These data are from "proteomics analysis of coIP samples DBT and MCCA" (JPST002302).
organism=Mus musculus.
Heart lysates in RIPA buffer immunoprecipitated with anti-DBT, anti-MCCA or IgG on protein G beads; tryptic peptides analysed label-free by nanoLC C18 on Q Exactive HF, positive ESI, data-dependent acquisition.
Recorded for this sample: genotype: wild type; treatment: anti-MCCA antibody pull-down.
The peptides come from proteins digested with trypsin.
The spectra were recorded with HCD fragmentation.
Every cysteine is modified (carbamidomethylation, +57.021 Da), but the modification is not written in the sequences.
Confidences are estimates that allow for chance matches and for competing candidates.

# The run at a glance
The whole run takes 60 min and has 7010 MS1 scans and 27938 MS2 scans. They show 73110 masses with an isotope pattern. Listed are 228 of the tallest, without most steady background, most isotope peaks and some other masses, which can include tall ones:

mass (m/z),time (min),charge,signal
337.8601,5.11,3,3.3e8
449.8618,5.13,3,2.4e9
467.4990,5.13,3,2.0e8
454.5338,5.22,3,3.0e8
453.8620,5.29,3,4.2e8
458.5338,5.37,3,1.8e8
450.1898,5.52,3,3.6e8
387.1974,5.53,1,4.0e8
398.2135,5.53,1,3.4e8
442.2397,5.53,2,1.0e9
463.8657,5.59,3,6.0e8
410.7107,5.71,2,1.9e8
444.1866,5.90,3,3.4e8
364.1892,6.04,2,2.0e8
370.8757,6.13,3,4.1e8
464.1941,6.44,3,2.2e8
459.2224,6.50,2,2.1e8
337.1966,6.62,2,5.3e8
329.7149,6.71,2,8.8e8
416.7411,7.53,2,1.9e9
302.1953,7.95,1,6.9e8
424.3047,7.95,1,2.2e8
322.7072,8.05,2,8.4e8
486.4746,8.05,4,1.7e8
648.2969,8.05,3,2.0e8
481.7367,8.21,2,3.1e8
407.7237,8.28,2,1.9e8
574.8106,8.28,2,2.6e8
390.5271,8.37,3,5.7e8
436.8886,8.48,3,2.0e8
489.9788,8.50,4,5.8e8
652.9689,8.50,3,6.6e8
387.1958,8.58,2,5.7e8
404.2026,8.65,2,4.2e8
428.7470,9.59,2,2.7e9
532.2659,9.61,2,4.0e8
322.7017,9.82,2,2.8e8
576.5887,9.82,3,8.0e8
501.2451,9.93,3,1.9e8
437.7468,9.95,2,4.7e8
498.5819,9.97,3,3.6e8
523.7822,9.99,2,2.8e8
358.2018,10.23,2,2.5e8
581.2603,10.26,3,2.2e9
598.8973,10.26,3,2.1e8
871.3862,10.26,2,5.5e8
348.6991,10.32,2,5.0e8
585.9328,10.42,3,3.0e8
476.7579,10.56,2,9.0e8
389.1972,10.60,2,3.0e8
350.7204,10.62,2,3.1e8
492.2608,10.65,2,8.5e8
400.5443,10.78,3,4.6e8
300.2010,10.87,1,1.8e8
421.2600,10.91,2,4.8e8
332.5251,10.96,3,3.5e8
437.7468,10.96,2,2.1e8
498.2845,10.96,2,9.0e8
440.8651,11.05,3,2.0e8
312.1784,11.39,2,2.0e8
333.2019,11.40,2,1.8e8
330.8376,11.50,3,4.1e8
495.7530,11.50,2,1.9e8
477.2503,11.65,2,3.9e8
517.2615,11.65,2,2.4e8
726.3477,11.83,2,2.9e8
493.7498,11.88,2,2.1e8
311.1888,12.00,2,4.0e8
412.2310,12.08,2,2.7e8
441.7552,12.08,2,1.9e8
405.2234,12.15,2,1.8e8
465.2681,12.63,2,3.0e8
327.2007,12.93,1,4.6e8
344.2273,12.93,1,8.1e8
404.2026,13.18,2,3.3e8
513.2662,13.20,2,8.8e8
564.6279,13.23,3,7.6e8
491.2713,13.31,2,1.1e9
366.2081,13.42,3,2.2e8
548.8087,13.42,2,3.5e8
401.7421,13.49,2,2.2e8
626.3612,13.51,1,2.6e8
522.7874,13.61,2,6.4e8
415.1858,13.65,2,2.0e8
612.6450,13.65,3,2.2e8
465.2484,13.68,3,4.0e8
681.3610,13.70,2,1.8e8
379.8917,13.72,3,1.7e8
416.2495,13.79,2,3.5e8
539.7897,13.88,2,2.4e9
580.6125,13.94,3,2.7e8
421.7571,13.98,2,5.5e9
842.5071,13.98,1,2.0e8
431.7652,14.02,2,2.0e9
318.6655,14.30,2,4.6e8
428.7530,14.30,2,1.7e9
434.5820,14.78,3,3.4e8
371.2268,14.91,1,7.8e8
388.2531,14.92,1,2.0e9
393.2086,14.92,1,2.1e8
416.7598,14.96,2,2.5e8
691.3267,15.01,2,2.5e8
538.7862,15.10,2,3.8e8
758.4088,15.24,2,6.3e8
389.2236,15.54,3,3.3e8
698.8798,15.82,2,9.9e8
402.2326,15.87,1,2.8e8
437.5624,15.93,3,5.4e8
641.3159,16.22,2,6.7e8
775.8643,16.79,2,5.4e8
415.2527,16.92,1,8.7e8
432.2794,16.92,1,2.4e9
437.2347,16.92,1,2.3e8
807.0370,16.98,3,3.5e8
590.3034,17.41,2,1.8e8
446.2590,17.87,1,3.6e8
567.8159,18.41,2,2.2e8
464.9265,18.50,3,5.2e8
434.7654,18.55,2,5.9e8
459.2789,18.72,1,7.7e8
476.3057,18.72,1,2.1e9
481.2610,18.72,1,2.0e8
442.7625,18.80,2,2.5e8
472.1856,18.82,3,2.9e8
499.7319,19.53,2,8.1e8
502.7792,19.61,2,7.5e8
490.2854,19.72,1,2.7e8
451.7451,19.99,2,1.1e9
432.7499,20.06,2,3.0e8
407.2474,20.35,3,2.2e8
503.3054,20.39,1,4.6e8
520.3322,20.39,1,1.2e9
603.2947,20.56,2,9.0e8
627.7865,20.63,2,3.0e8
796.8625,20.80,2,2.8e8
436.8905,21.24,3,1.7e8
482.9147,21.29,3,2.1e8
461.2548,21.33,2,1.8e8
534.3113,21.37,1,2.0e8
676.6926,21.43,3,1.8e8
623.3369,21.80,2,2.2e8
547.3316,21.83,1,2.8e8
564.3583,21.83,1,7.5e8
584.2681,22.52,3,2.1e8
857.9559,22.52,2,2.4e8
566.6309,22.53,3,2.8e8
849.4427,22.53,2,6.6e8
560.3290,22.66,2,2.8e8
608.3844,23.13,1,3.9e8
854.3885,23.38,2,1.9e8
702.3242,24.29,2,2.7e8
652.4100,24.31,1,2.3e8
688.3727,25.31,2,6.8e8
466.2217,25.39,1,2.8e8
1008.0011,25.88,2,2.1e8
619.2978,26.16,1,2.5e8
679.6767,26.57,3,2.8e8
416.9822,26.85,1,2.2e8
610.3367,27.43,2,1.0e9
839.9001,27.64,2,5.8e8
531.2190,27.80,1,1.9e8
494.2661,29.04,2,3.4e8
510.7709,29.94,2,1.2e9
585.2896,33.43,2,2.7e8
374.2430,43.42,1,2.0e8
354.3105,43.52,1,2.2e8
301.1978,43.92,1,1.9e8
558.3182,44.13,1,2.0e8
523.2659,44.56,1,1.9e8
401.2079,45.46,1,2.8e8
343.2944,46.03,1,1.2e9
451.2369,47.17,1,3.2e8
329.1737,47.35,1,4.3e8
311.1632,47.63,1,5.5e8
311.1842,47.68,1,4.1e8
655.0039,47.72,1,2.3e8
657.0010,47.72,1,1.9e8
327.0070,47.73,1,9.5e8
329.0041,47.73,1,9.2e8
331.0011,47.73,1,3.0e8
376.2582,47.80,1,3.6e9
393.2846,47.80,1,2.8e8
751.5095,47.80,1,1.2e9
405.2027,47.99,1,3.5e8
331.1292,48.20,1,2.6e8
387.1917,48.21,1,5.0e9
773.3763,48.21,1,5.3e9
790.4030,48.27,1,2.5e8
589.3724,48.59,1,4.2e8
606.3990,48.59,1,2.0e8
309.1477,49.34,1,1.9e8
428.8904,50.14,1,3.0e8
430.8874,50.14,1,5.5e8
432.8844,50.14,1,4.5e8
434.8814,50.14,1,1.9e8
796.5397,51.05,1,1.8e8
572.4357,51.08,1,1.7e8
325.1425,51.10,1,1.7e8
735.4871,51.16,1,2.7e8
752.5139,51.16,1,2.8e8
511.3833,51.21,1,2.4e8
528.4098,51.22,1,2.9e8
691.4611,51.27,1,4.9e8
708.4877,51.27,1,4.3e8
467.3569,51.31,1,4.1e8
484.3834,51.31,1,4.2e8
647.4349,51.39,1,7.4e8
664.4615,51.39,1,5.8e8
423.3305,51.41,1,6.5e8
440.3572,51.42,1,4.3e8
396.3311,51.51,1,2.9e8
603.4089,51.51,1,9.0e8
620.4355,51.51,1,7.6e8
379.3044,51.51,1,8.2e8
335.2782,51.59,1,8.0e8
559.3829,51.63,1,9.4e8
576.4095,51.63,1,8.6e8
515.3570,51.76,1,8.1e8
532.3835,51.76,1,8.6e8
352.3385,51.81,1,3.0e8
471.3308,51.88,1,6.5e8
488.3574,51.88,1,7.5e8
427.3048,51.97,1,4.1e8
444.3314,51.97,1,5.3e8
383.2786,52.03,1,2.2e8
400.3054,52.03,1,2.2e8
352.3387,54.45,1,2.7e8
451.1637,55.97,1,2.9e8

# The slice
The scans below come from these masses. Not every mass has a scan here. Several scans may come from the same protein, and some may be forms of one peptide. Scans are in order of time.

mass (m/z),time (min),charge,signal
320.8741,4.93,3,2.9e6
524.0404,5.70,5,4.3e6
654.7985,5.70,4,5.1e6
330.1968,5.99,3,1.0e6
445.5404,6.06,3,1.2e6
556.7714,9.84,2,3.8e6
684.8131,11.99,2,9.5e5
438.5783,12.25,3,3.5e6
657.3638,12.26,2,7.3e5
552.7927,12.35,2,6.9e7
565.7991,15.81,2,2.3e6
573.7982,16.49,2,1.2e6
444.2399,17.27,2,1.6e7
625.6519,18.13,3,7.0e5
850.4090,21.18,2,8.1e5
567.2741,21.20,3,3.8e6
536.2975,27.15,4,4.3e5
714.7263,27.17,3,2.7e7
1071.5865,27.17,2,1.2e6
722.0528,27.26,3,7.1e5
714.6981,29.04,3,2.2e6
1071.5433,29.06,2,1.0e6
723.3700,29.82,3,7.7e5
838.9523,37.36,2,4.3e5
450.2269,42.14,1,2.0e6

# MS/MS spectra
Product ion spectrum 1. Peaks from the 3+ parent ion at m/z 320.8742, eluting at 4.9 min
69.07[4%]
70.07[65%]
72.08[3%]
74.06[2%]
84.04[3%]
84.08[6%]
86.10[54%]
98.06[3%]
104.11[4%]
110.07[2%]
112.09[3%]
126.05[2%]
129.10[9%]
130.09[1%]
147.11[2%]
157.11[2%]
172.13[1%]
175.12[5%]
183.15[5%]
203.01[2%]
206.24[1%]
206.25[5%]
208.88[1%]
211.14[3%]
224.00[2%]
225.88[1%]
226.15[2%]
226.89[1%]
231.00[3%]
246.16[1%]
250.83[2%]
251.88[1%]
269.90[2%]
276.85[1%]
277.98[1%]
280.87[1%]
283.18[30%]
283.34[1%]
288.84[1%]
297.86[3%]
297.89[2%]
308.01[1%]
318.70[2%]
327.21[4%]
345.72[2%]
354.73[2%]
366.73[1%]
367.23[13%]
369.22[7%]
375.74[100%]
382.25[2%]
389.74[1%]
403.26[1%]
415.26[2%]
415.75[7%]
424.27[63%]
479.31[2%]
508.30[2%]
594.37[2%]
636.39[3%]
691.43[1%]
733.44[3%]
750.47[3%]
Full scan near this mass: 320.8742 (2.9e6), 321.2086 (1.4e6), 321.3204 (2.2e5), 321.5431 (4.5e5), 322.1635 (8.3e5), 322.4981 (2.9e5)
Assigned peaks: y1 at 175.12 | y3 at 369.22 | y5 2+ at 327.21 | y6 at 750.47 | y6 2+ at 375.74 | y6 3+ at 250.83 | y7 2+ at 424.27 | y7 3+ at 283.18 | b2 at 211.14 | y1-H2O at 157.11 | y4-NH3 at 508.30 | y5-NH3 at 636.39 | y5-NH3 2+ at 318.70 | y6-NH3 at 733.44 | y6-NH3 2+ at 367.23 | y7-NH3 2+ at 415.75 | a2 at 183.15 | internal-PK at 226.15 | internal-PKR at 382.25 | internal-PPKR at 479.31 | imm(P) at 70.07 | imm(K-NH3) at 84.08 | imm(L/I) at 86.10 | imm(R-NH3) at 112.09
Putative peptide: IPPKRPPR [confident]
Protein: PDZ and LIM domain 5 (Pdlim5, Q9CRA2)

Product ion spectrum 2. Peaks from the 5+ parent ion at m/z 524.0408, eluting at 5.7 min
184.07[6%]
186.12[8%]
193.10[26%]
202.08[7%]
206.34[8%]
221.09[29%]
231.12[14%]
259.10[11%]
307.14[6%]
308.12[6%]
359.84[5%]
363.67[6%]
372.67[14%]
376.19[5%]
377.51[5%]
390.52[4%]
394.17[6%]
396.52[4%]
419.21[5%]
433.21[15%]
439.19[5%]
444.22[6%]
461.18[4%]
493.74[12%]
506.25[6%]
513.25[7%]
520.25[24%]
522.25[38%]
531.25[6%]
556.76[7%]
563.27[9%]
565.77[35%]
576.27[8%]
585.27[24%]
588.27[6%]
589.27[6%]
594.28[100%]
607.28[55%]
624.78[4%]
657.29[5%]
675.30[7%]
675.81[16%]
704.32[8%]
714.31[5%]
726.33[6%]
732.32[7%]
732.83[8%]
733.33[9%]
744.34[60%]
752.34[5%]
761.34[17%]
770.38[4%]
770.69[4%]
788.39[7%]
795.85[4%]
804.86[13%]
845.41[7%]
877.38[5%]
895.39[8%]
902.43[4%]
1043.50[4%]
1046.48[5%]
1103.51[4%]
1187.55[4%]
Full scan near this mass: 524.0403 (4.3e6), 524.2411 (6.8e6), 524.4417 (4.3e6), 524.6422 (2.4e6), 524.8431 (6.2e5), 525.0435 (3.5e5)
Assigned peaks: y4 at 376.19 | y5 at 433.21 | y6 at 520.25 | y7 at 607.28 | y8 at 744.34 | y8 2+ at 372.67 | y11 2+ at 493.74 | y12 at 1043.50 | y12 2+ at 522.25 | y13 2+ at 565.77 | y13 3+ at 377.51 | y14 at 1187.55 | y14 2+ at 594.28 | y14 3+ at 396.52 | y15 2+ at 675.81 | y16 2+ at 704.32 | y17 2+ at 732.83 | y18 2+ at 761.34 | y19 2+ at 804.86 | b2 at 221.09 | b3 at 308.12 | b11 at 895.39 | y7-H2O at 589.27 | y8-H2O at 726.33 | y8-H2O 2+ at 363.67 | y12-H2O 2+ at 513.25 | y13-H2O 2+ at 556.76 | y14-H2O 2+ at 585.27 | y18-H2O 2+ at 752.34 | y19-H2O 2+ at 795.85 | b6-H2O at 461.18 | b9-H2O at 733.33 | b11-H2O at 877.38 | b11-H2O 2+ at 439.19 | b16-H2O 2+ at 624.78 | a2 at 193.10 | internal-GSG-H2O at 184.07 | internal-KG at 186.12 | internal-GSG at 202.08 | internal-GSGG at 259.10
Putative peptide: YGSGGGSKGGSISGGGYGSGGGKHSSGGGSR [confident]
Protein: Keratin, type II cytoskeletal 2 epidermal (KRT2, P35908, Homo sapiens) (or a close relative), a common contaminant

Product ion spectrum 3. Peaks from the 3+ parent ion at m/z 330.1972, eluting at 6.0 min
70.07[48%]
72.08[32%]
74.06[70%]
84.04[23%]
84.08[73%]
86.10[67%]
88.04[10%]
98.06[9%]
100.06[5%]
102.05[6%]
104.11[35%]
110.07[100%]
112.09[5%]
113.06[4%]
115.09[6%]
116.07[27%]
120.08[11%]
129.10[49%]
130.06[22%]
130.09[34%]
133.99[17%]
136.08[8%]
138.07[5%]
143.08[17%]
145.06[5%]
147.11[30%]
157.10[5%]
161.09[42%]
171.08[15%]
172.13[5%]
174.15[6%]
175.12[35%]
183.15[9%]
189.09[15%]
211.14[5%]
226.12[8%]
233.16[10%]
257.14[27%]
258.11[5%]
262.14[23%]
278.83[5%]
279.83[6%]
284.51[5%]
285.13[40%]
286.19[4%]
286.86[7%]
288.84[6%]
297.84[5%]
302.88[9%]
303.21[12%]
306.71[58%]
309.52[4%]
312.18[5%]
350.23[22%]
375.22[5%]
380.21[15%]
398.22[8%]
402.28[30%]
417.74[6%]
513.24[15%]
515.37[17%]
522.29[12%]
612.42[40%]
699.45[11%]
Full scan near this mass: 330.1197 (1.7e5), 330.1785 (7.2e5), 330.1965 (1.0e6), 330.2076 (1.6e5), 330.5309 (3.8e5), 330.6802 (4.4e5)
Assigned peaks: -
Putative peptide: no peptide assigned

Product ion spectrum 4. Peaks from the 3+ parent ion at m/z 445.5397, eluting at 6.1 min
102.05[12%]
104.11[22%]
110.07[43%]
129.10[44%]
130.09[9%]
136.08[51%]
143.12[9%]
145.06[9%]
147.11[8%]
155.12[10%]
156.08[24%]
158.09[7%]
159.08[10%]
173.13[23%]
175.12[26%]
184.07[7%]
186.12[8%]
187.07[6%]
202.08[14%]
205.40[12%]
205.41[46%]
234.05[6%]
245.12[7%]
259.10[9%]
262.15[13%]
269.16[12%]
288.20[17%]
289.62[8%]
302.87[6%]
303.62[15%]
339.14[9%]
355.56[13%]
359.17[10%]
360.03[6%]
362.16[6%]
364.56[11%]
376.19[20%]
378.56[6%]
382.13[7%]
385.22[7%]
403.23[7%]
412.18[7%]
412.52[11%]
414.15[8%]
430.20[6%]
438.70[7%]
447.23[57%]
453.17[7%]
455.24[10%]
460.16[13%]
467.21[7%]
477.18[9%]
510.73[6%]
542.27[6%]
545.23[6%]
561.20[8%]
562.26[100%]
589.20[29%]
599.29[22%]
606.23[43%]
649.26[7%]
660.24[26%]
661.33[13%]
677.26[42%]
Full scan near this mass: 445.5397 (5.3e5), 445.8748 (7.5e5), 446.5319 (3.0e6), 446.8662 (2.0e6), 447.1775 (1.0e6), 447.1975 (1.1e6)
Assigned peaks: y1 at 156.08 | y5 at 455.24 | y6 at 542.27 | y7 at 599.29 | y10 2+ at 438.70 | y11 2+ at 467.21 | y12 2+ at 510.73 | b3 at 202.08 | b3-H2O at 184.07 | imm(H) at 110.07 | imm(Y) at 136.08
Putative peptide: GGSISGGGYGSGGGKH [fairly confident]
Protein: Keratin, type II cytoskeletal 2 epidermal (KRT2, P35908, Homo sapiens) (or a close relative), a common contaminant

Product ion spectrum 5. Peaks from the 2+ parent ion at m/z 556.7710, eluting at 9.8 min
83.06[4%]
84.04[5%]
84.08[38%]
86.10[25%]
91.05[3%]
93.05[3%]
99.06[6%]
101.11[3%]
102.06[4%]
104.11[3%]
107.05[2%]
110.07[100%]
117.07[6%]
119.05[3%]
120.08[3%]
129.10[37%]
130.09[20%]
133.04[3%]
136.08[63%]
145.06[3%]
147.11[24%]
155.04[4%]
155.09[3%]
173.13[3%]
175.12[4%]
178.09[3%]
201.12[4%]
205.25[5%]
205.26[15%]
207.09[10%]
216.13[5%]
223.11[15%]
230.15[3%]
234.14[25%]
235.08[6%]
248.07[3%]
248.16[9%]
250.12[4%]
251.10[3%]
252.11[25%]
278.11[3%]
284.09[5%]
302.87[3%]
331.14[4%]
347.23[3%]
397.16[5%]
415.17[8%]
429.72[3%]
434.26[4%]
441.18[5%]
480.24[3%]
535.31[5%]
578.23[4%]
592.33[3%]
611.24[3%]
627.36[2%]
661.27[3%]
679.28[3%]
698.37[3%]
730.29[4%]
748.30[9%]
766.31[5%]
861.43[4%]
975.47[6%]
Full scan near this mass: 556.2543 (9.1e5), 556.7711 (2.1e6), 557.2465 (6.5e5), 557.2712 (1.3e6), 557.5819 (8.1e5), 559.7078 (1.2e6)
Assigned peaks: y1 at 147.11 | y2 at 234.14 | y3 at 347.23 | y4 at 434.26 | y5 at 535.31 | y6 at 698.37 | y7 at 861.43 | y8 at 975.47 | b2 at 252.11 | b3 at 415.17 | b4 at 578.23 | b5 at 679.28 | b6 at 766.31 | y1-H2O at 129.10 | y1-NH3 at 130.09 | y2-H2O at 216.13 | b2-NH3 at 235.08 | b3-H2O at 397.16 | b5-H2O at 661.27 | b5-H2O 2+ at 331.14 | b6-H2O at 748.30 | internal-SI-CO at 173.13 | internal-SI at 201.12 | internal-NY-CO at 250.12 | internal-NY at 278.11 | internal-NYY at 441.18 | imm(K-NH3) at 84.08 | imm(L/I) at 86.10 | imm(K) at 101.11 | imm(H) at 110.07 | imm(Y) at 136.08
Putative peptide: HNYYTSISK [confident]
Protein: Phosphoglycerate mutase 2 (Pgam2, O70250)

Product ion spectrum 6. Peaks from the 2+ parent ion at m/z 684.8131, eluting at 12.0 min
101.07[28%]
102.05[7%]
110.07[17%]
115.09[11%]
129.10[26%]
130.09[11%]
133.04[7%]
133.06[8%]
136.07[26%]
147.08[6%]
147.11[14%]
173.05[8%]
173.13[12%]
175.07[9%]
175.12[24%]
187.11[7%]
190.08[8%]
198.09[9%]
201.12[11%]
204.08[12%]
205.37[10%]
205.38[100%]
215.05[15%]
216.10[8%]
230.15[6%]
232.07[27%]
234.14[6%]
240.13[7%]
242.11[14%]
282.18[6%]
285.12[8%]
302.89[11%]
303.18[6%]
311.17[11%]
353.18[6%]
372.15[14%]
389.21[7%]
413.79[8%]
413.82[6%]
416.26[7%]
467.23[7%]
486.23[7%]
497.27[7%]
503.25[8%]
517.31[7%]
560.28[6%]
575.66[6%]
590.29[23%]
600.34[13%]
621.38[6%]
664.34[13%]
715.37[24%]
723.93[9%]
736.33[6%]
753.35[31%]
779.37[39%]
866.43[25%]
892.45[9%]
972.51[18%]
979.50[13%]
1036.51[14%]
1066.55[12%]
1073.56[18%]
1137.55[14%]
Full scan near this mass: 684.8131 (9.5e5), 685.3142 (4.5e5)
Assigned peaks: y1 at 175.12 | y2 at 303.18 | y3 at 416.26 | y4 at 517.31 | y5 at 664.34 | y6 at 779.37 | y7 at 892.45 | y9 at 1036.51 | y10 at 1137.55 | b2 at 232.07 | y5-CH4SO at 600.34 | y6-CH4SO at 715.37 | y9-CH4SO at 972.51 | y10-CH4SO at 1073.56 | y10-H2O 2+ at 560.28 | a2 at 204.08 | imm(Q) at 101.07 | imm(C(cam)) at 133.04
Putative peptide: ACTGSLN(+0.98)M(+15.99)TLQR [confident]
Protein: PDZ and LIM domain 5 (Pdlim5, Q9CRA2)

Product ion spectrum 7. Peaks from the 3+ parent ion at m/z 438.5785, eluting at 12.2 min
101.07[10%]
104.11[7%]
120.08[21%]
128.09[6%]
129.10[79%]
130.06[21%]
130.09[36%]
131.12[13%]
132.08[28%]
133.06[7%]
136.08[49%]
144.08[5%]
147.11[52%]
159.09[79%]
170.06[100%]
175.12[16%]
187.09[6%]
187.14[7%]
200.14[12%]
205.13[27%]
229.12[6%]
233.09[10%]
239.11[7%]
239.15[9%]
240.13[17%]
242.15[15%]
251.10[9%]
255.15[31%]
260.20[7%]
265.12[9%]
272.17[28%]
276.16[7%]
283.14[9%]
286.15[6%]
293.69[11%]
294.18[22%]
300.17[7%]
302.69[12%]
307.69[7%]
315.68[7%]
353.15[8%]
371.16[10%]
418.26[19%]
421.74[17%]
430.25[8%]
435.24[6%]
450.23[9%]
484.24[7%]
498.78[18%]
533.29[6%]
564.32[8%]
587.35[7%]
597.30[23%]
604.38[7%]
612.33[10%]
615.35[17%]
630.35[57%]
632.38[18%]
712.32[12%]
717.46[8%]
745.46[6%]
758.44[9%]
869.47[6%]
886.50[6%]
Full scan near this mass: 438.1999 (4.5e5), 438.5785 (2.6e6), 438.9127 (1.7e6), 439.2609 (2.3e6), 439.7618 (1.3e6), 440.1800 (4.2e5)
Assigned peaks: y1 at 147.11 | y2 at 260.20 | y4 at 418.26 | y5 at 533.29 | y6 at 630.35 | y6 2+ at 315.68 | y7 at 758.44 | y8 at 886.50 | y10 2+ at 564.32 | b2 at 300.17 | y1-H2O at 129.10 | y1-NH3 at 130.09 | y6-H2O at 612.33 | y8-NH3 at 869.47 | y8-NH3 2+ at 435.24 | y9-H2O 2+ at 498.78 | a2 at 272.17 | internal-PDGT at 371.16 | internal-PDGTI at 484.24 | imm(Q) at 101.07 | imm(W) at 159.09
Putative peptide: WLQQKPDGTIK [confident]
Protein: Immunoglobulin kappa chain variable 9-124 (Igkv9-124, A0A0G2JDR3)

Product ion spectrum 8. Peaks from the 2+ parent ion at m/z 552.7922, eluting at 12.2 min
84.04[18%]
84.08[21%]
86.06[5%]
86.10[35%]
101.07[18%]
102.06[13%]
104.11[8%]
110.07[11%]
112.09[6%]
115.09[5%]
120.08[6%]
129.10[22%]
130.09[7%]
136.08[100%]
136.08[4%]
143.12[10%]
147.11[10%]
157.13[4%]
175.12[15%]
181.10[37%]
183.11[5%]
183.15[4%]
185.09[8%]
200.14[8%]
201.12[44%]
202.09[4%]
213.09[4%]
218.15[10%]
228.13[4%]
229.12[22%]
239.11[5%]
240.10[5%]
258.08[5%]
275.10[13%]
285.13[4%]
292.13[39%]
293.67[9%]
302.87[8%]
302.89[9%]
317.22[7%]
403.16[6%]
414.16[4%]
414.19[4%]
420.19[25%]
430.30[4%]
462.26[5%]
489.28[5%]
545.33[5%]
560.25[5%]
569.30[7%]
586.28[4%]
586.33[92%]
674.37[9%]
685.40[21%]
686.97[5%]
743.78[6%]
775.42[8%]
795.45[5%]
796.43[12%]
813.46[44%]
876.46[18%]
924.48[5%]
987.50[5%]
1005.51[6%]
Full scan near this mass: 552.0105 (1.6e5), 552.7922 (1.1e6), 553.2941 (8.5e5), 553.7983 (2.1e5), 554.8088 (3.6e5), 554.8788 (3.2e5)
Assigned peaks: y1 at 147.11 | y2 at 218.15 | y3 at 317.22 | y4 at 430.30 | y5 at 545.33 | y6 at 674.37 | y7 at 775.42 | y8 at 876.46 | y9 at 1005.51 | b2 at 229.12 | b5 at 560.25 | y1-H2O at 129.10 | y1-NH3 at 130.09 | y2-H2O at 200.14 | y9-H2O at 987.50 | a2 at 201.12 | imm(E-H2O) at 84.04 | imm(K-NH3) at 84.08 | imm(L/I) at 86.10 | imm(E) at 102.06
Putative peptide: VETTEDLVAK [confident]
Protein: Electron transfer flavoprotein subunit beta (Etfb, Q9DCW4)

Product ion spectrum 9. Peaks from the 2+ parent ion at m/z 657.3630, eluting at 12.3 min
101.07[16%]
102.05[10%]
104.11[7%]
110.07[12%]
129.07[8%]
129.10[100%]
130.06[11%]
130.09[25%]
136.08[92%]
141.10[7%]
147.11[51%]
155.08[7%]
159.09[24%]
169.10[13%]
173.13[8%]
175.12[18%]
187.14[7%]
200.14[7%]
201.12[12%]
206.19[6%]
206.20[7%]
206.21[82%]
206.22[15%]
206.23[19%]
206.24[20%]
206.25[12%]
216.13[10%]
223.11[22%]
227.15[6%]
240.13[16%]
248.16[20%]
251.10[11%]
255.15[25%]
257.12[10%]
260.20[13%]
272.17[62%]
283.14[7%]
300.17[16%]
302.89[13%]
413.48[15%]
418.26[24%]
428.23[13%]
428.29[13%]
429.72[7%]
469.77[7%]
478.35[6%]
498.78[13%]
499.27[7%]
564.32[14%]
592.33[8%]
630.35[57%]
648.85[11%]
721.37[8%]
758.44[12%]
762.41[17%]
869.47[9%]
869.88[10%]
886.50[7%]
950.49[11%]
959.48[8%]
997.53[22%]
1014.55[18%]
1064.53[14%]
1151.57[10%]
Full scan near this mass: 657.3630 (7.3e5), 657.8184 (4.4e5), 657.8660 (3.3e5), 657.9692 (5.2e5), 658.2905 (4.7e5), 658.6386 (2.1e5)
Same neutral mass as scan 7, at another charge and at about the same time. The peaks in common include that scan's b2, y1, y2, y4, y6, y7, y8 and y10 2+.
Assigned peaks: y1 at 147.11 | y2 at 260.20 | y4 at 418.26 | y6 at 630.35 | y7 at 758.44 | y8 at 886.50 | y9 at 1014.55 | y10 2+ at 564.32 | b2 at 300.17 | b3 at 428.23 | y1-H2O at 129.10 | y1-NH3 at 130.09 | y8-NH3 at 869.47 | y9-NH3 at 997.53 | y9-H2O 2+ at 498.78 | y9-NH3 2+ at 499.27 | a2 at 272.17 | p-NH3 2+ at 648.85 | imm(Q) at 101.07 | imm(W) at 159.09
Putative peptide: WLQQKPDGTIK [confident]
Protein: Immunoglobulin kappa chain variable 9-124 (Igkv9-124, A0A0G2JDR3)

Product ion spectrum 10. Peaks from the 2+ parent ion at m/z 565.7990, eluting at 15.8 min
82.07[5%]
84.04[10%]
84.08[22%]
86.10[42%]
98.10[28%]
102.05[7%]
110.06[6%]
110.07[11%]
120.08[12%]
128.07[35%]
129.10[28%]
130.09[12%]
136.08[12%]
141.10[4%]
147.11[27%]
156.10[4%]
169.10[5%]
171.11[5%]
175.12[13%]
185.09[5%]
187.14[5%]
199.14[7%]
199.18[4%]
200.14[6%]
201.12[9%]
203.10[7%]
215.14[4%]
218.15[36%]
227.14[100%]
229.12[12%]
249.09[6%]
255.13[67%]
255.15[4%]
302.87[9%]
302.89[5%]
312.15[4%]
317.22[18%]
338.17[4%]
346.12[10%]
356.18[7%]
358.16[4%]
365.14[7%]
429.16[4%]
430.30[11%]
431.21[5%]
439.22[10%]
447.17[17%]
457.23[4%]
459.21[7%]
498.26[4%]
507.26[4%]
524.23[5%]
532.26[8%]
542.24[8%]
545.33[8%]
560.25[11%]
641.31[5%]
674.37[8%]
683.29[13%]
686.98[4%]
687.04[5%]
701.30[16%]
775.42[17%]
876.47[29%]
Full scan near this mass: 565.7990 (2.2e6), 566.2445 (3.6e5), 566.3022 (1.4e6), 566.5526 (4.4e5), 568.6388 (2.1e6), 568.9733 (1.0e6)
Against scan 8, this peptide measures about 26.01 Da heavier. Recurring here: scan 8's y1, y2, y3, y4, y5, y6, y7 and y8. Moved by the same mass: that scan's b2 to 255.13.
Assigned peaks: y1 at 147.11 | y2 at 218.15 | y3 at 317.22 | y4 at 430.30 | y5 at 545.33 | y6 at 674.37 | y7 at 775.42 | y8 at 876.47 | b2 at 255.13 | b3 at 356.18 | b4 at 457.23 | b6 at 701.30 | y1-H2O at 129.10 | y1-NH3 at 130.09 | y2-H2O at 200.14 | y2-NH3 at 201.12 | b3-H2O at 338.17 | b4-H2O at 439.22 | b6-H2O at 683.29 | a1 at 98.10 | a2 at 227.14 | internal-VA at 171.11 | internal-TT-H2O at 185.09 | internal-TT at 203.10 | internal-DL at 229.12 | internal-TED at 346.12 | internal-EDL at 358.16 | internal-TTED at 447.17 | internal-TEDL at 459.21 | imm(E-H2O) at 84.04 | imm(K-NH3) at 84.08 | imm(L/I) at 86.10 | imm(E) at 102.05
Putative peptide: (+26.02)-VETTEDLVAK [fairly confident]
Protein: Electron transfer flavoprotein subunit beta (Etfb, Q9DCW4)

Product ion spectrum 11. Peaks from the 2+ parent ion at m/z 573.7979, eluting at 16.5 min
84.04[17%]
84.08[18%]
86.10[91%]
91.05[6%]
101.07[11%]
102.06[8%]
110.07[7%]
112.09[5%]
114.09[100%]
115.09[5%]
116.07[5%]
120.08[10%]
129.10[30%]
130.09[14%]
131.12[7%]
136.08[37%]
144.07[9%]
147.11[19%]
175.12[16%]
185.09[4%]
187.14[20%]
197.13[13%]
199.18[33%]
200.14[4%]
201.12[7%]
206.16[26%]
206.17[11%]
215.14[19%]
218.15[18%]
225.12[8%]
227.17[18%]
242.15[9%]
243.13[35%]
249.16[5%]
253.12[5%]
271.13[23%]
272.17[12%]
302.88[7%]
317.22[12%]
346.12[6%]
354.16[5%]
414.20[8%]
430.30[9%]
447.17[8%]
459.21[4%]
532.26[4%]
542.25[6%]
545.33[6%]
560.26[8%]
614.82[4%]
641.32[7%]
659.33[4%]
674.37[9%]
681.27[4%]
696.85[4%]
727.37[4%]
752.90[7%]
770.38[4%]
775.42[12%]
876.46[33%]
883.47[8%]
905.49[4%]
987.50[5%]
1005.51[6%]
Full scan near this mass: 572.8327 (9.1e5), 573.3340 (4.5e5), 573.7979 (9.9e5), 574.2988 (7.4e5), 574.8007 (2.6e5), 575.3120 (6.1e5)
Compared with scan 8, this peptide measures about 42.01 Da heavier. Shared peaks include scan 8's y2, y3, y4, y5, y6, y7, y8 and y9. Shifted by that mass: scan 8's b2 to 271.13.
Assigned peaks: y1 at 147.11 | y2 at 218.15 | y3 at 317.22 | y4 at 430.30 | y5 at 545.33 | y6 at 674.37 | y7 at 775.42 | y8 at 876.46 | y9 at 1005.51 | b2 at 271.13 | y1-H2O at 129.10 | y1-NH3 at 130.09 | y2-H2O at 200.14 | y2-NH3 at 201.12 | y9-H2O at 987.50 | b2-H2O at 253.12 | b3-H2O at 354.16 | a1 at 114.09 | a2 at 243.13 | internal-TED at 346.12 | internal-TTED at 447.17 | internal-TEDL at 459.21 | imm(E-H2O) at 84.04 | imm(K-NH3) at 84.08 | imm(L/I) at 86.10 | imm(E) at 102.06
Putative peptide: (+42.01)-VETTEDLVAK [fairly confident]
Protein: Electron transfer flavoprotein subunit beta (Etfb, Q9DCW4)

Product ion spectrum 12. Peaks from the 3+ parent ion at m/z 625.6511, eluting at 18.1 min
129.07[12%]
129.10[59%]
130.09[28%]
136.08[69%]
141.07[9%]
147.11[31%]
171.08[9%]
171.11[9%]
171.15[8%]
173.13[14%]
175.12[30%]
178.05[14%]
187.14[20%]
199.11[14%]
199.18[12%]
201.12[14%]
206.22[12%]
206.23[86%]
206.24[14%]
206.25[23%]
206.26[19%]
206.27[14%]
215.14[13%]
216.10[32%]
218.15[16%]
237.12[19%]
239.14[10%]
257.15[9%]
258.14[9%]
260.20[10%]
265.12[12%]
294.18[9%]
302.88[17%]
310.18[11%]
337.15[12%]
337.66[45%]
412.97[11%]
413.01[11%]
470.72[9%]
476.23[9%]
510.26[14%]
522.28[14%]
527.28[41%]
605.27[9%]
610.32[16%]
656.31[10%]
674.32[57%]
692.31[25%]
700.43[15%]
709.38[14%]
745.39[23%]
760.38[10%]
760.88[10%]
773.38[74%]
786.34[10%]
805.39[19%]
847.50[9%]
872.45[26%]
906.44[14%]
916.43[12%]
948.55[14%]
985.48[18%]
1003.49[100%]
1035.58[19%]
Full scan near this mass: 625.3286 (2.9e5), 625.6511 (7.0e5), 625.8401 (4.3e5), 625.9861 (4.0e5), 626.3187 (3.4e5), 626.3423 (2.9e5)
Assigned peaks: y1 at 147.11 | y2 at 218.15 | y4 at 476.23 | y5 at 605.27 | y6 at 692.31 | y7 at 805.39 | y8 at 906.44 | y9 at 1003.49 | b5 at 527.28 | b6 at 674.32 | b6 2+ at 337.66 | b7 at 773.38 | b8 at 872.45 | y1-H2O at 129.10 | y1-NH3 at 130.09 | y2-NH3 at 201.12 | y9-H2O at 985.48 | b5-NH3 at 510.26 | b6-CH4SO at 610.32 | b6-H2O at 656.31 | b7-CH4SO at 709.38 | a7 at 745.39 | internal-PT-CO at 171.11 | internal-TL-CO at 187.14 | internal-PT at 199.11 | internal-TL at 215.14
Putative peptide: (+26.02)-KGESVM(+15.99)VVPTLSEEEAK [leaning]
Protein: Peroxiredoxin-6 (Prdx6, O08709), if the peptide is right

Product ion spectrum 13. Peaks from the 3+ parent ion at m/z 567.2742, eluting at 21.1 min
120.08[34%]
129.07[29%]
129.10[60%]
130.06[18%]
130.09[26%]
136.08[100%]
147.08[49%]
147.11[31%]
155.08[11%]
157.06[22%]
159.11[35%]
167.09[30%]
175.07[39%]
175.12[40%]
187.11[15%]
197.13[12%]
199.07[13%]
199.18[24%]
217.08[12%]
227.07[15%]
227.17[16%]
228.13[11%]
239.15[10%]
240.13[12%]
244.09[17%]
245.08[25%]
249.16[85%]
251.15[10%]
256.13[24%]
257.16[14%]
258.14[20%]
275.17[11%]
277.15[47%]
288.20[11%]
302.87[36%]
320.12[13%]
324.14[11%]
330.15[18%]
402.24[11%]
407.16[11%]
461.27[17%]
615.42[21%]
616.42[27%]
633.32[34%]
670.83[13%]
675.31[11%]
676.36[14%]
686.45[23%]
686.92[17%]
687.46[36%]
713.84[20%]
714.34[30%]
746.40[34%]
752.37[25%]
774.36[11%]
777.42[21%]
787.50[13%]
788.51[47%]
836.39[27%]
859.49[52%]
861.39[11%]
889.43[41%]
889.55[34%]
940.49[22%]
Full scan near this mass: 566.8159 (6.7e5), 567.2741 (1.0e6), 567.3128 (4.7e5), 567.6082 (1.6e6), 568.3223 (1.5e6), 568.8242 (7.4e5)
Assigned peaks: y1 at 147.11 | y2 at 275.17 | y5 at 752.37 | y6 at 889.43 | y11 2+ at 713.84 | b2 at 175.07 | y1-H2O at 129.10 | y1-NH3 at 130.09 | y2-H2O at 257.16 | y2-NH3 at 258.14 | b2-H2O at 157.06 | b3-H2O at 256.13 | a2 at 147.08 | imm(Y) at 136.08 | y11 2+ iso1 at 714.34
Putative peptide: SSVSSSYLHWYQQK [fairly confident]
Protein: Immunoglobulin kappa variable 4-57-1 (Igkv4-57-1, A0A075B5M4)

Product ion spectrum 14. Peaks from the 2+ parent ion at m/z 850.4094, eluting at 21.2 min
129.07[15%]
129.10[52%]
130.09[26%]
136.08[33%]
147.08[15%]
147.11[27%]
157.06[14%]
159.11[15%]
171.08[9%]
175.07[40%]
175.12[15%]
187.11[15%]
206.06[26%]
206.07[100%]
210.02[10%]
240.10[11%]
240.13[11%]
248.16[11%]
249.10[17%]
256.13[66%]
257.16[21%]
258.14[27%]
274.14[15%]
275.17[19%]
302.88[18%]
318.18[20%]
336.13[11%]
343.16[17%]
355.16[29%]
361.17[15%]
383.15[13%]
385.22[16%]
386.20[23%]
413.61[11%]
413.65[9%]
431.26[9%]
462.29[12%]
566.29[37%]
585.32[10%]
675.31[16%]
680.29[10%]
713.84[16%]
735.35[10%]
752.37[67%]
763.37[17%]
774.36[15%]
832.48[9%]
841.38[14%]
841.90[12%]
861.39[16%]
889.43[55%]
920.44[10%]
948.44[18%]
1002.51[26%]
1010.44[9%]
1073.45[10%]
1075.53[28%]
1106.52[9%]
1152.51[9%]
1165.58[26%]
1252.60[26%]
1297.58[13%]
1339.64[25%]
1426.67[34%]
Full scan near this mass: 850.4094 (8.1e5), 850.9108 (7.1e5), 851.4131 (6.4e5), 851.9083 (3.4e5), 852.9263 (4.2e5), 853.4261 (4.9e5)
Same neutral mass as scan 13, in a different charge state and at about the same time. Recurring here: scan 13's b2, y1, y2, y5, y6 and y11 2+.
Assigned peaks: y1 at 147.11 | y2 at 275.17 | y4 at 566.29 | y5 at 752.37 | y6 at 889.43 | y7 at 1002.51 | y8 at 1165.58 | y9 at 1252.60 | y10 at 1339.64 | y11 at 1426.67 | y11 2+ at 713.84 | y12 2+ at 763.37 | b2 at 175.07 | b3 at 274.14 | b4 at 361.17 | b9 at 948.44 | b11 at 1297.58 | y1-H2O at 129.10 | y1-NH3 at 130.09 | y2-H2O at 257.16 | y2-NH3 at 258.14 | y3-H2O at 385.22 | y3-NH3 at 386.20 | b2-H2O at 157.06 | b3-H2O at 256.13 | b4-H2O at 343.16 | b7-H2O at 680.29 | a2 at 147.08 | a9 at 920.44 | p-NH3 2+ at 841.90 | internal-SV-CO at 159.11 | internal-SV at 187.11 | imm(Y) at 136.08
Putative peptide: SSVSSSYLHWYQQK [confident]
Protein: Immunoglobulin kappa variable 4-57-1 (Igkv4-57-1, A0A075B5M4)

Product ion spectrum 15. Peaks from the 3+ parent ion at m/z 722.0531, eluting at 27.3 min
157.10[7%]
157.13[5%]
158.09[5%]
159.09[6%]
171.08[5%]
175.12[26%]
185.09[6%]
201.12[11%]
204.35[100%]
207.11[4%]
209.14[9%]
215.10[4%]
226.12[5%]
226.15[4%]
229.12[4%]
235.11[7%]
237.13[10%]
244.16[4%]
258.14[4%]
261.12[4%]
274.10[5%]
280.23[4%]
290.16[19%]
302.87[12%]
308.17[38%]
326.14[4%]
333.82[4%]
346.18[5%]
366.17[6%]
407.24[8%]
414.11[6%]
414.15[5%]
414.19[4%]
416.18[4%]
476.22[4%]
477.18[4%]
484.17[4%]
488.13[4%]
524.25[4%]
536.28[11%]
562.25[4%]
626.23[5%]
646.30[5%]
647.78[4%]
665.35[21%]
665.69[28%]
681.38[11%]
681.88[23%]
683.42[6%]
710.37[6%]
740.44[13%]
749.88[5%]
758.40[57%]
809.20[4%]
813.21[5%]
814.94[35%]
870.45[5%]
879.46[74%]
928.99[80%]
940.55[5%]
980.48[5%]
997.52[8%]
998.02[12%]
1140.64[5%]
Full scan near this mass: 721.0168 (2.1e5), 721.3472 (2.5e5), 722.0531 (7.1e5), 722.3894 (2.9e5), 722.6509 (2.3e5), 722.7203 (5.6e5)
Assigned peaks: y1 at 175.12 | y6 at 683.42 | y7 at 740.44 | y9 at 940.55 | y15 2+ at 758.40 | y16 2+ at 814.94 | y17 2+ at 879.46 | y18 2+ at 928.99 | y19 2+ at 997.52 | y19 3+ at 665.35 | b3 at 308.17 | b4 at 407.24 | b5 at 536.28 | y1-NH3 at 158.09 | y15-NH3 2+ at 749.88 | y17-H2O 2+ at 870.45 | b3-H2O at 290.16 | internal-SL at 201.12 | internal-HV-CO at 209.14 | internal-PGA at 226.12 | internal-VE at 229.12 | internal-HV at 237.13 | internal-SLG at 258.14 | internal-HVE at 366.17 | y19 3+ iso1 at 665.69 | y19 2+ iso1 at 998.02
Putative peptide: GIHVEIPGAQAESLGPLQVAR plus a sodium ion in place of a proton (+21.982 Da), site not determined [tentative]
Protein: Electron transfer flavoprotein subunit beta (Etfb, Q9DCW4), if the peptide is right

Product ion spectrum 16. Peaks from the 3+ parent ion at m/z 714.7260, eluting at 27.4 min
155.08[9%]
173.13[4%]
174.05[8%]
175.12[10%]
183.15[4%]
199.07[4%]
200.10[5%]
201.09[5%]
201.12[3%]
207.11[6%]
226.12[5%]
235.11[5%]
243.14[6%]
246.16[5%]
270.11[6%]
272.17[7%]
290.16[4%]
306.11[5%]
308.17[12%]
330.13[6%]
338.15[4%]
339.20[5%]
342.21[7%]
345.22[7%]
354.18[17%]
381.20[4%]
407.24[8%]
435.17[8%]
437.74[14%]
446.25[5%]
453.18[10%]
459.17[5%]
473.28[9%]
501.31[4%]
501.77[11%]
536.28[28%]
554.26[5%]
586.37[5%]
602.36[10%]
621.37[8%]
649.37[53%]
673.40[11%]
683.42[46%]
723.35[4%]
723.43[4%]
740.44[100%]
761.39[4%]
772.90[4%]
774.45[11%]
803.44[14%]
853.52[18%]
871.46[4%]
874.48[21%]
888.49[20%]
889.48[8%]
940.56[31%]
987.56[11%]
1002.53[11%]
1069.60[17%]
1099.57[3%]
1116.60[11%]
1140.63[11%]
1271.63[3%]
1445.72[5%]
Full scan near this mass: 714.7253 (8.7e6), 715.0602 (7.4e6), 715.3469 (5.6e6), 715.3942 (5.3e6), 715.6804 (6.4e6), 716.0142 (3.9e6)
Assigned peaks: y1 at 175.12 | y2 at 246.16 | y3 at 345.22 | y4 at 473.28 | y5 at 586.37 | y6 at 683.42 | y6 2+ at 342.21 | y7 at 740.44 | y8 at 853.52 | y9 at 940.56 | y10 at 1069.60 | y11 at 1140.63 | b3 at 308.17 | b4 at 407.24 | b5 at 536.28 | b6 at 649.37 | b8 at 803.44 | b9 at 874.48 | b9 2+ at 437.74 | b10 at 1002.53 | b10 2+ at 501.77 | b3-H2O at 290.16 | b13-H2O at 1271.63 | a6 at 621.37 | internal-PG at 155.08 | internal-SL-CO at 173.13 | internal-AQ at 200.10 | internal-AE at 201.09 | internal-SL at 201.12 | internal-PGA at 226.12 | internal-PLQ at 339.20 | internal-PGAQ at 354.18 | internal-PGAQAE at 554.26
Putative peptide: GIHVEIPGAQAESLGPLQVAR [confident]
Protein: Electron transfer flavoprotein subunit beta (Etfb, Q9DCW4)

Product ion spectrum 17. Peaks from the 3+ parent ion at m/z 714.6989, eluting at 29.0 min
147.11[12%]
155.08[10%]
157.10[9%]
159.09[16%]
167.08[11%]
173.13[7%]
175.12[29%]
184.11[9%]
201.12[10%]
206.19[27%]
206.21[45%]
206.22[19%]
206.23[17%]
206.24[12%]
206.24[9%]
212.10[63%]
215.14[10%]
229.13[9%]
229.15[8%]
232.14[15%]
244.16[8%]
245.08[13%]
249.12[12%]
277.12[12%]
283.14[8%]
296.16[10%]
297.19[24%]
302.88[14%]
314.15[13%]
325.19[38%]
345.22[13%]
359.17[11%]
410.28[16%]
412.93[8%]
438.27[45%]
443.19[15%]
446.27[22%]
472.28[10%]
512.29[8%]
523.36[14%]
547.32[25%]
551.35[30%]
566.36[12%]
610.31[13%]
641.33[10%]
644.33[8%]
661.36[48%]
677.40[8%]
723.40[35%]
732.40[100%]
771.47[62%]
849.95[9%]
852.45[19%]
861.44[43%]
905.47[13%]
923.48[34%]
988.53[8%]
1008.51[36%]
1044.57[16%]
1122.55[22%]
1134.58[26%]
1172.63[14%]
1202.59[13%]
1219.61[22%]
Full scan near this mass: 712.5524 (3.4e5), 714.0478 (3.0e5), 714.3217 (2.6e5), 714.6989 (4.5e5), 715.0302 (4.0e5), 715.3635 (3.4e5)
Assigned peaks: y1 at 175.12 | y2 at 232.14 | y3 at 345.22 | y4 at 446.27 | y5 at 547.32 | y6 at 661.36 | y7 at 732.40 | y8 at 861.44 | y9 at 1008.51 | y10 at 1122.55 | y11 at 1219.61 | y11 2+ at 610.31 | b2 at 155.08 | b3 at 212.10 | b4 at 325.19 | b5 at 438.27 | b6 at 551.35 | b8 at 723.40 | b9 at 852.45 | b10 at 923.48 | b12 at 1134.58 | y6-NH3 at 644.33 | y11-NH3 at 1202.59 | b10-H2O at 905.47 | a3 at 184.11 | a4 at 297.19 | a5 at 410.28 | a6 at 523.36 | internal-TI at 215.14 | internal-DE at 245.08 | internal-FE-CO at 249.12 | internal-FE at 277.12 | internal-APN at 283.14 | internal-PNF at 359.17
Putative peptide: PGGLLLGDEAPNFEANTTIGR [confident]
Protein: Peroxiredoxin-6 (Prdx6, O08709)

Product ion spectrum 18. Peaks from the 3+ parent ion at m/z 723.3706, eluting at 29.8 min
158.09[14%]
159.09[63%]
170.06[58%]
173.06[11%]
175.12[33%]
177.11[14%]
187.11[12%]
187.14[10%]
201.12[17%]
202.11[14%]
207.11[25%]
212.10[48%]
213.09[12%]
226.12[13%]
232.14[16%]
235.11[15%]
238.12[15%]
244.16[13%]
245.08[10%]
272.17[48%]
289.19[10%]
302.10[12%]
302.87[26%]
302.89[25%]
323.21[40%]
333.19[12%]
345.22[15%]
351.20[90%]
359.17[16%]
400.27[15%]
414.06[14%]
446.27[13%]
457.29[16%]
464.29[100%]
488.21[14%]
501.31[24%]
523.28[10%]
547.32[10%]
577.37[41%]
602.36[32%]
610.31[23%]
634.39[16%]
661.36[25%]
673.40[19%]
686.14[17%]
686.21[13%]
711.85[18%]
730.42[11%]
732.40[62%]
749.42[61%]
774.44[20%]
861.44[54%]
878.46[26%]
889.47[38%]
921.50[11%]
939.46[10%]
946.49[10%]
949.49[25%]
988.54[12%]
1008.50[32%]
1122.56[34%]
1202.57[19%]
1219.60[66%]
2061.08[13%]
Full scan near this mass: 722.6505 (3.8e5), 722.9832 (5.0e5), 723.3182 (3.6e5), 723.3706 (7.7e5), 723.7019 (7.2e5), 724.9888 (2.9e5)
Compared with scan 17, this peptide measures about 26.02 Da heavier. The peaks in common include that scan's y5, y6, y7, y8, y9, y10, y11 and y11 2+. Moved by the same mass: that scan's b3 to 238.12, b4 to 351.20, b5 to 464.29, b6 to 577.37, b8 to 749.42.
Assigned peaks: y1 at 175.12 | y2 at 232.14 | y3 at 345.22 | y4 at 446.27 | y5 at 547.32 | y6 at 661.36 | y7 at 732.40 | y8 at 861.44 | y9 at 1008.50 | y10 at 1122.56 | y11 at 1219.60 | y11 2+ at 610.31 | b3 at 238.12 | b4 at 351.20 | b5 at 464.29 | b6 at 577.37 | b7 at 634.39 | b8 at 749.42 | b9 at 878.46 | b10 at 949.49 | y1-NH3 at 158.09 | y11-NH3 at 1202.57 | b4-H2O at 333.19 | a4 at 323.21 | a10 at 921.50 | internal-GD at 173.06 | internal-PN at 212.10 | internal-DE at 245.08 | internal-GDE at 302.10 | internal-PNF at 359.17 | internal-PNFE at 488.21
Putative peptide: (+26.02)-PGGLLLGDEAPNFEANTTIGR [fairly confident]
Protein: Peroxiredoxin-6 (Prdx6, O08709)

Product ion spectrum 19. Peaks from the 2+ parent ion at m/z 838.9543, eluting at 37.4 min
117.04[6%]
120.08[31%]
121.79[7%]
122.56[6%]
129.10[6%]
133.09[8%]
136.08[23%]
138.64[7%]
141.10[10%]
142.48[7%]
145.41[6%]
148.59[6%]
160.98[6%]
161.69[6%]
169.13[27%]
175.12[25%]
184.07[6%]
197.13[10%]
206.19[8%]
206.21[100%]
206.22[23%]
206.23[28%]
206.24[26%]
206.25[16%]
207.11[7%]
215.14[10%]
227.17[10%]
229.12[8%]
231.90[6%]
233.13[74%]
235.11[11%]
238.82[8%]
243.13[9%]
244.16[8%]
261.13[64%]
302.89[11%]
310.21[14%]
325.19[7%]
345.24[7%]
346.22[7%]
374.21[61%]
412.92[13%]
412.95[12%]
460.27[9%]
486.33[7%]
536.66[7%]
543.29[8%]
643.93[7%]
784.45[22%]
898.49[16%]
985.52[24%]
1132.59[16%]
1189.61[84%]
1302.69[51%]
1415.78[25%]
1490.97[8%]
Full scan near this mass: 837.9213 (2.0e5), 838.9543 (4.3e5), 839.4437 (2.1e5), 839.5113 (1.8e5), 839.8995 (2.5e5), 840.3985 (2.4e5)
Assigned peaks: y1 at 175.12 | y3 at 460.27 | y6 at 784.45 | y7 at 898.49 | y8 at 985.52 | y9 at 1132.59 | y10 at 1189.61 | y11 at 1302.69 | y12 at 1415.78 | b2 at 261.13 | b3 at 374.21 | b2-CH4SO at 197.13 | b3-CH4SO at 310.21 | a2 at 233.13 | a3 at 346.22 | internal-FS-CO at 207.11 | internal-II at 227.17 | internal-FS at 235.11 | internal-NPI at 325.19 | imm(F) at 120.08
Putative peptide: M(+15.99)IILGFSNPINWVR as its M+1 isotope [confident]
Protein: m-AAA protease-interacting protein 1, mitochondrial (Maip1, Q8BHE8)

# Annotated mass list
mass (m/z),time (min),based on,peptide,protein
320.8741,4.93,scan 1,IPPKRPPR,Pdlim5
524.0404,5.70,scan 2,YGSGGGSKGGSISGGGYGSGGGKHSSGGGSR,"KRT2 of Homo sapiens (or a close relative), a contaminant"
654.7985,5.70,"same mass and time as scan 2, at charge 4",YGSGGGSKGGSISGGGYGSGGGKHSSGGGSR,"KRT2 of Homo sapiens (or a close relative), a contaminant"
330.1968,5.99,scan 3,unknown,-
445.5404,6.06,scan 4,GGSISGGGYGSGGGKH,"KRT2 of Homo sapiens (or a close relative), a contaminant"
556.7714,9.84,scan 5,HNYYTSISK,Pgam2
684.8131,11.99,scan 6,ACTGSLN(+0.98)M(+15.99)TLQR,Pdlim5
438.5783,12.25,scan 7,WLQQKPDGTIK,Igkv9-124
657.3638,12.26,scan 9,WLQQKPDGTIK,Igkv9-124
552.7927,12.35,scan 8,VETTEDLVAK,Etfb
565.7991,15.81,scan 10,(+26.02)-VETTEDLVAK,Etfb
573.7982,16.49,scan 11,(+42.01)-VETTEDLVAK,Etfb
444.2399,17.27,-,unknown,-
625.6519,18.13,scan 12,(+26.02)-KGESVM(+15.99)VVPTLSEEEAK (uncertain),"Prdx6, if the peptide is right"
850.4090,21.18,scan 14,SSVSSSYLHWYQQK,Igkv4-57-1
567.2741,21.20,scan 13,SSVSSSYLHWYQQK,Igkv4-57-1
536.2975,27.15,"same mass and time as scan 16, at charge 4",GIHVEIPGAQAESLGPLQVAR,Etfb
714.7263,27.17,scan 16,GIHVEIPGAQAESLGPLQVAR,Etfb
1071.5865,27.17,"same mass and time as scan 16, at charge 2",GIHVEIPGAQAESLGPLQVAR,Etfb
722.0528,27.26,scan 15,GIHVEIPGAQAESLGPLQVAR with a sodium ion in place of a proton (+21.982 Da); the site is not settled (only a guess),"Etfb, if the peptide is right"
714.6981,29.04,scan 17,PGGLLLGDEAPNFEANTTIGR,Prdx6
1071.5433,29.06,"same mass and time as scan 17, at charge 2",PGGLLLGDEAPNFEANTTIGR,Prdx6
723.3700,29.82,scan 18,(+26.02)-PGGLLLGDEAPNFEANTTIGR,Prdx6
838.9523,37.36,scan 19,M(+15.99)IILGFSNPINWVR as its M+1 isotope,Maip1
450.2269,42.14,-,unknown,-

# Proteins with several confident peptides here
- Scans 1 and 6: 2 peptides of PDZ and LIM domain 5 (Pdlim5, Q9CRA2). These scans cover residues 72-83 and 110-117 of its 214 residues.
- Scans 2 and 4: 2 peptides of Keratin, type II cytoskeletal 2 epidermal (KRT2, P35908, Homo sapiens), a common contaminant. These scans cover residues 573-603 of its 639 residues.
- Scans 8, 10, 11 and 16: 2 peptides of Electron transfer flavoprotein subunit beta (Etfb, Q9DCW4). These scans cover residues 86-106 and 239-248 of its 255 residues. Scan 15 may belong here too.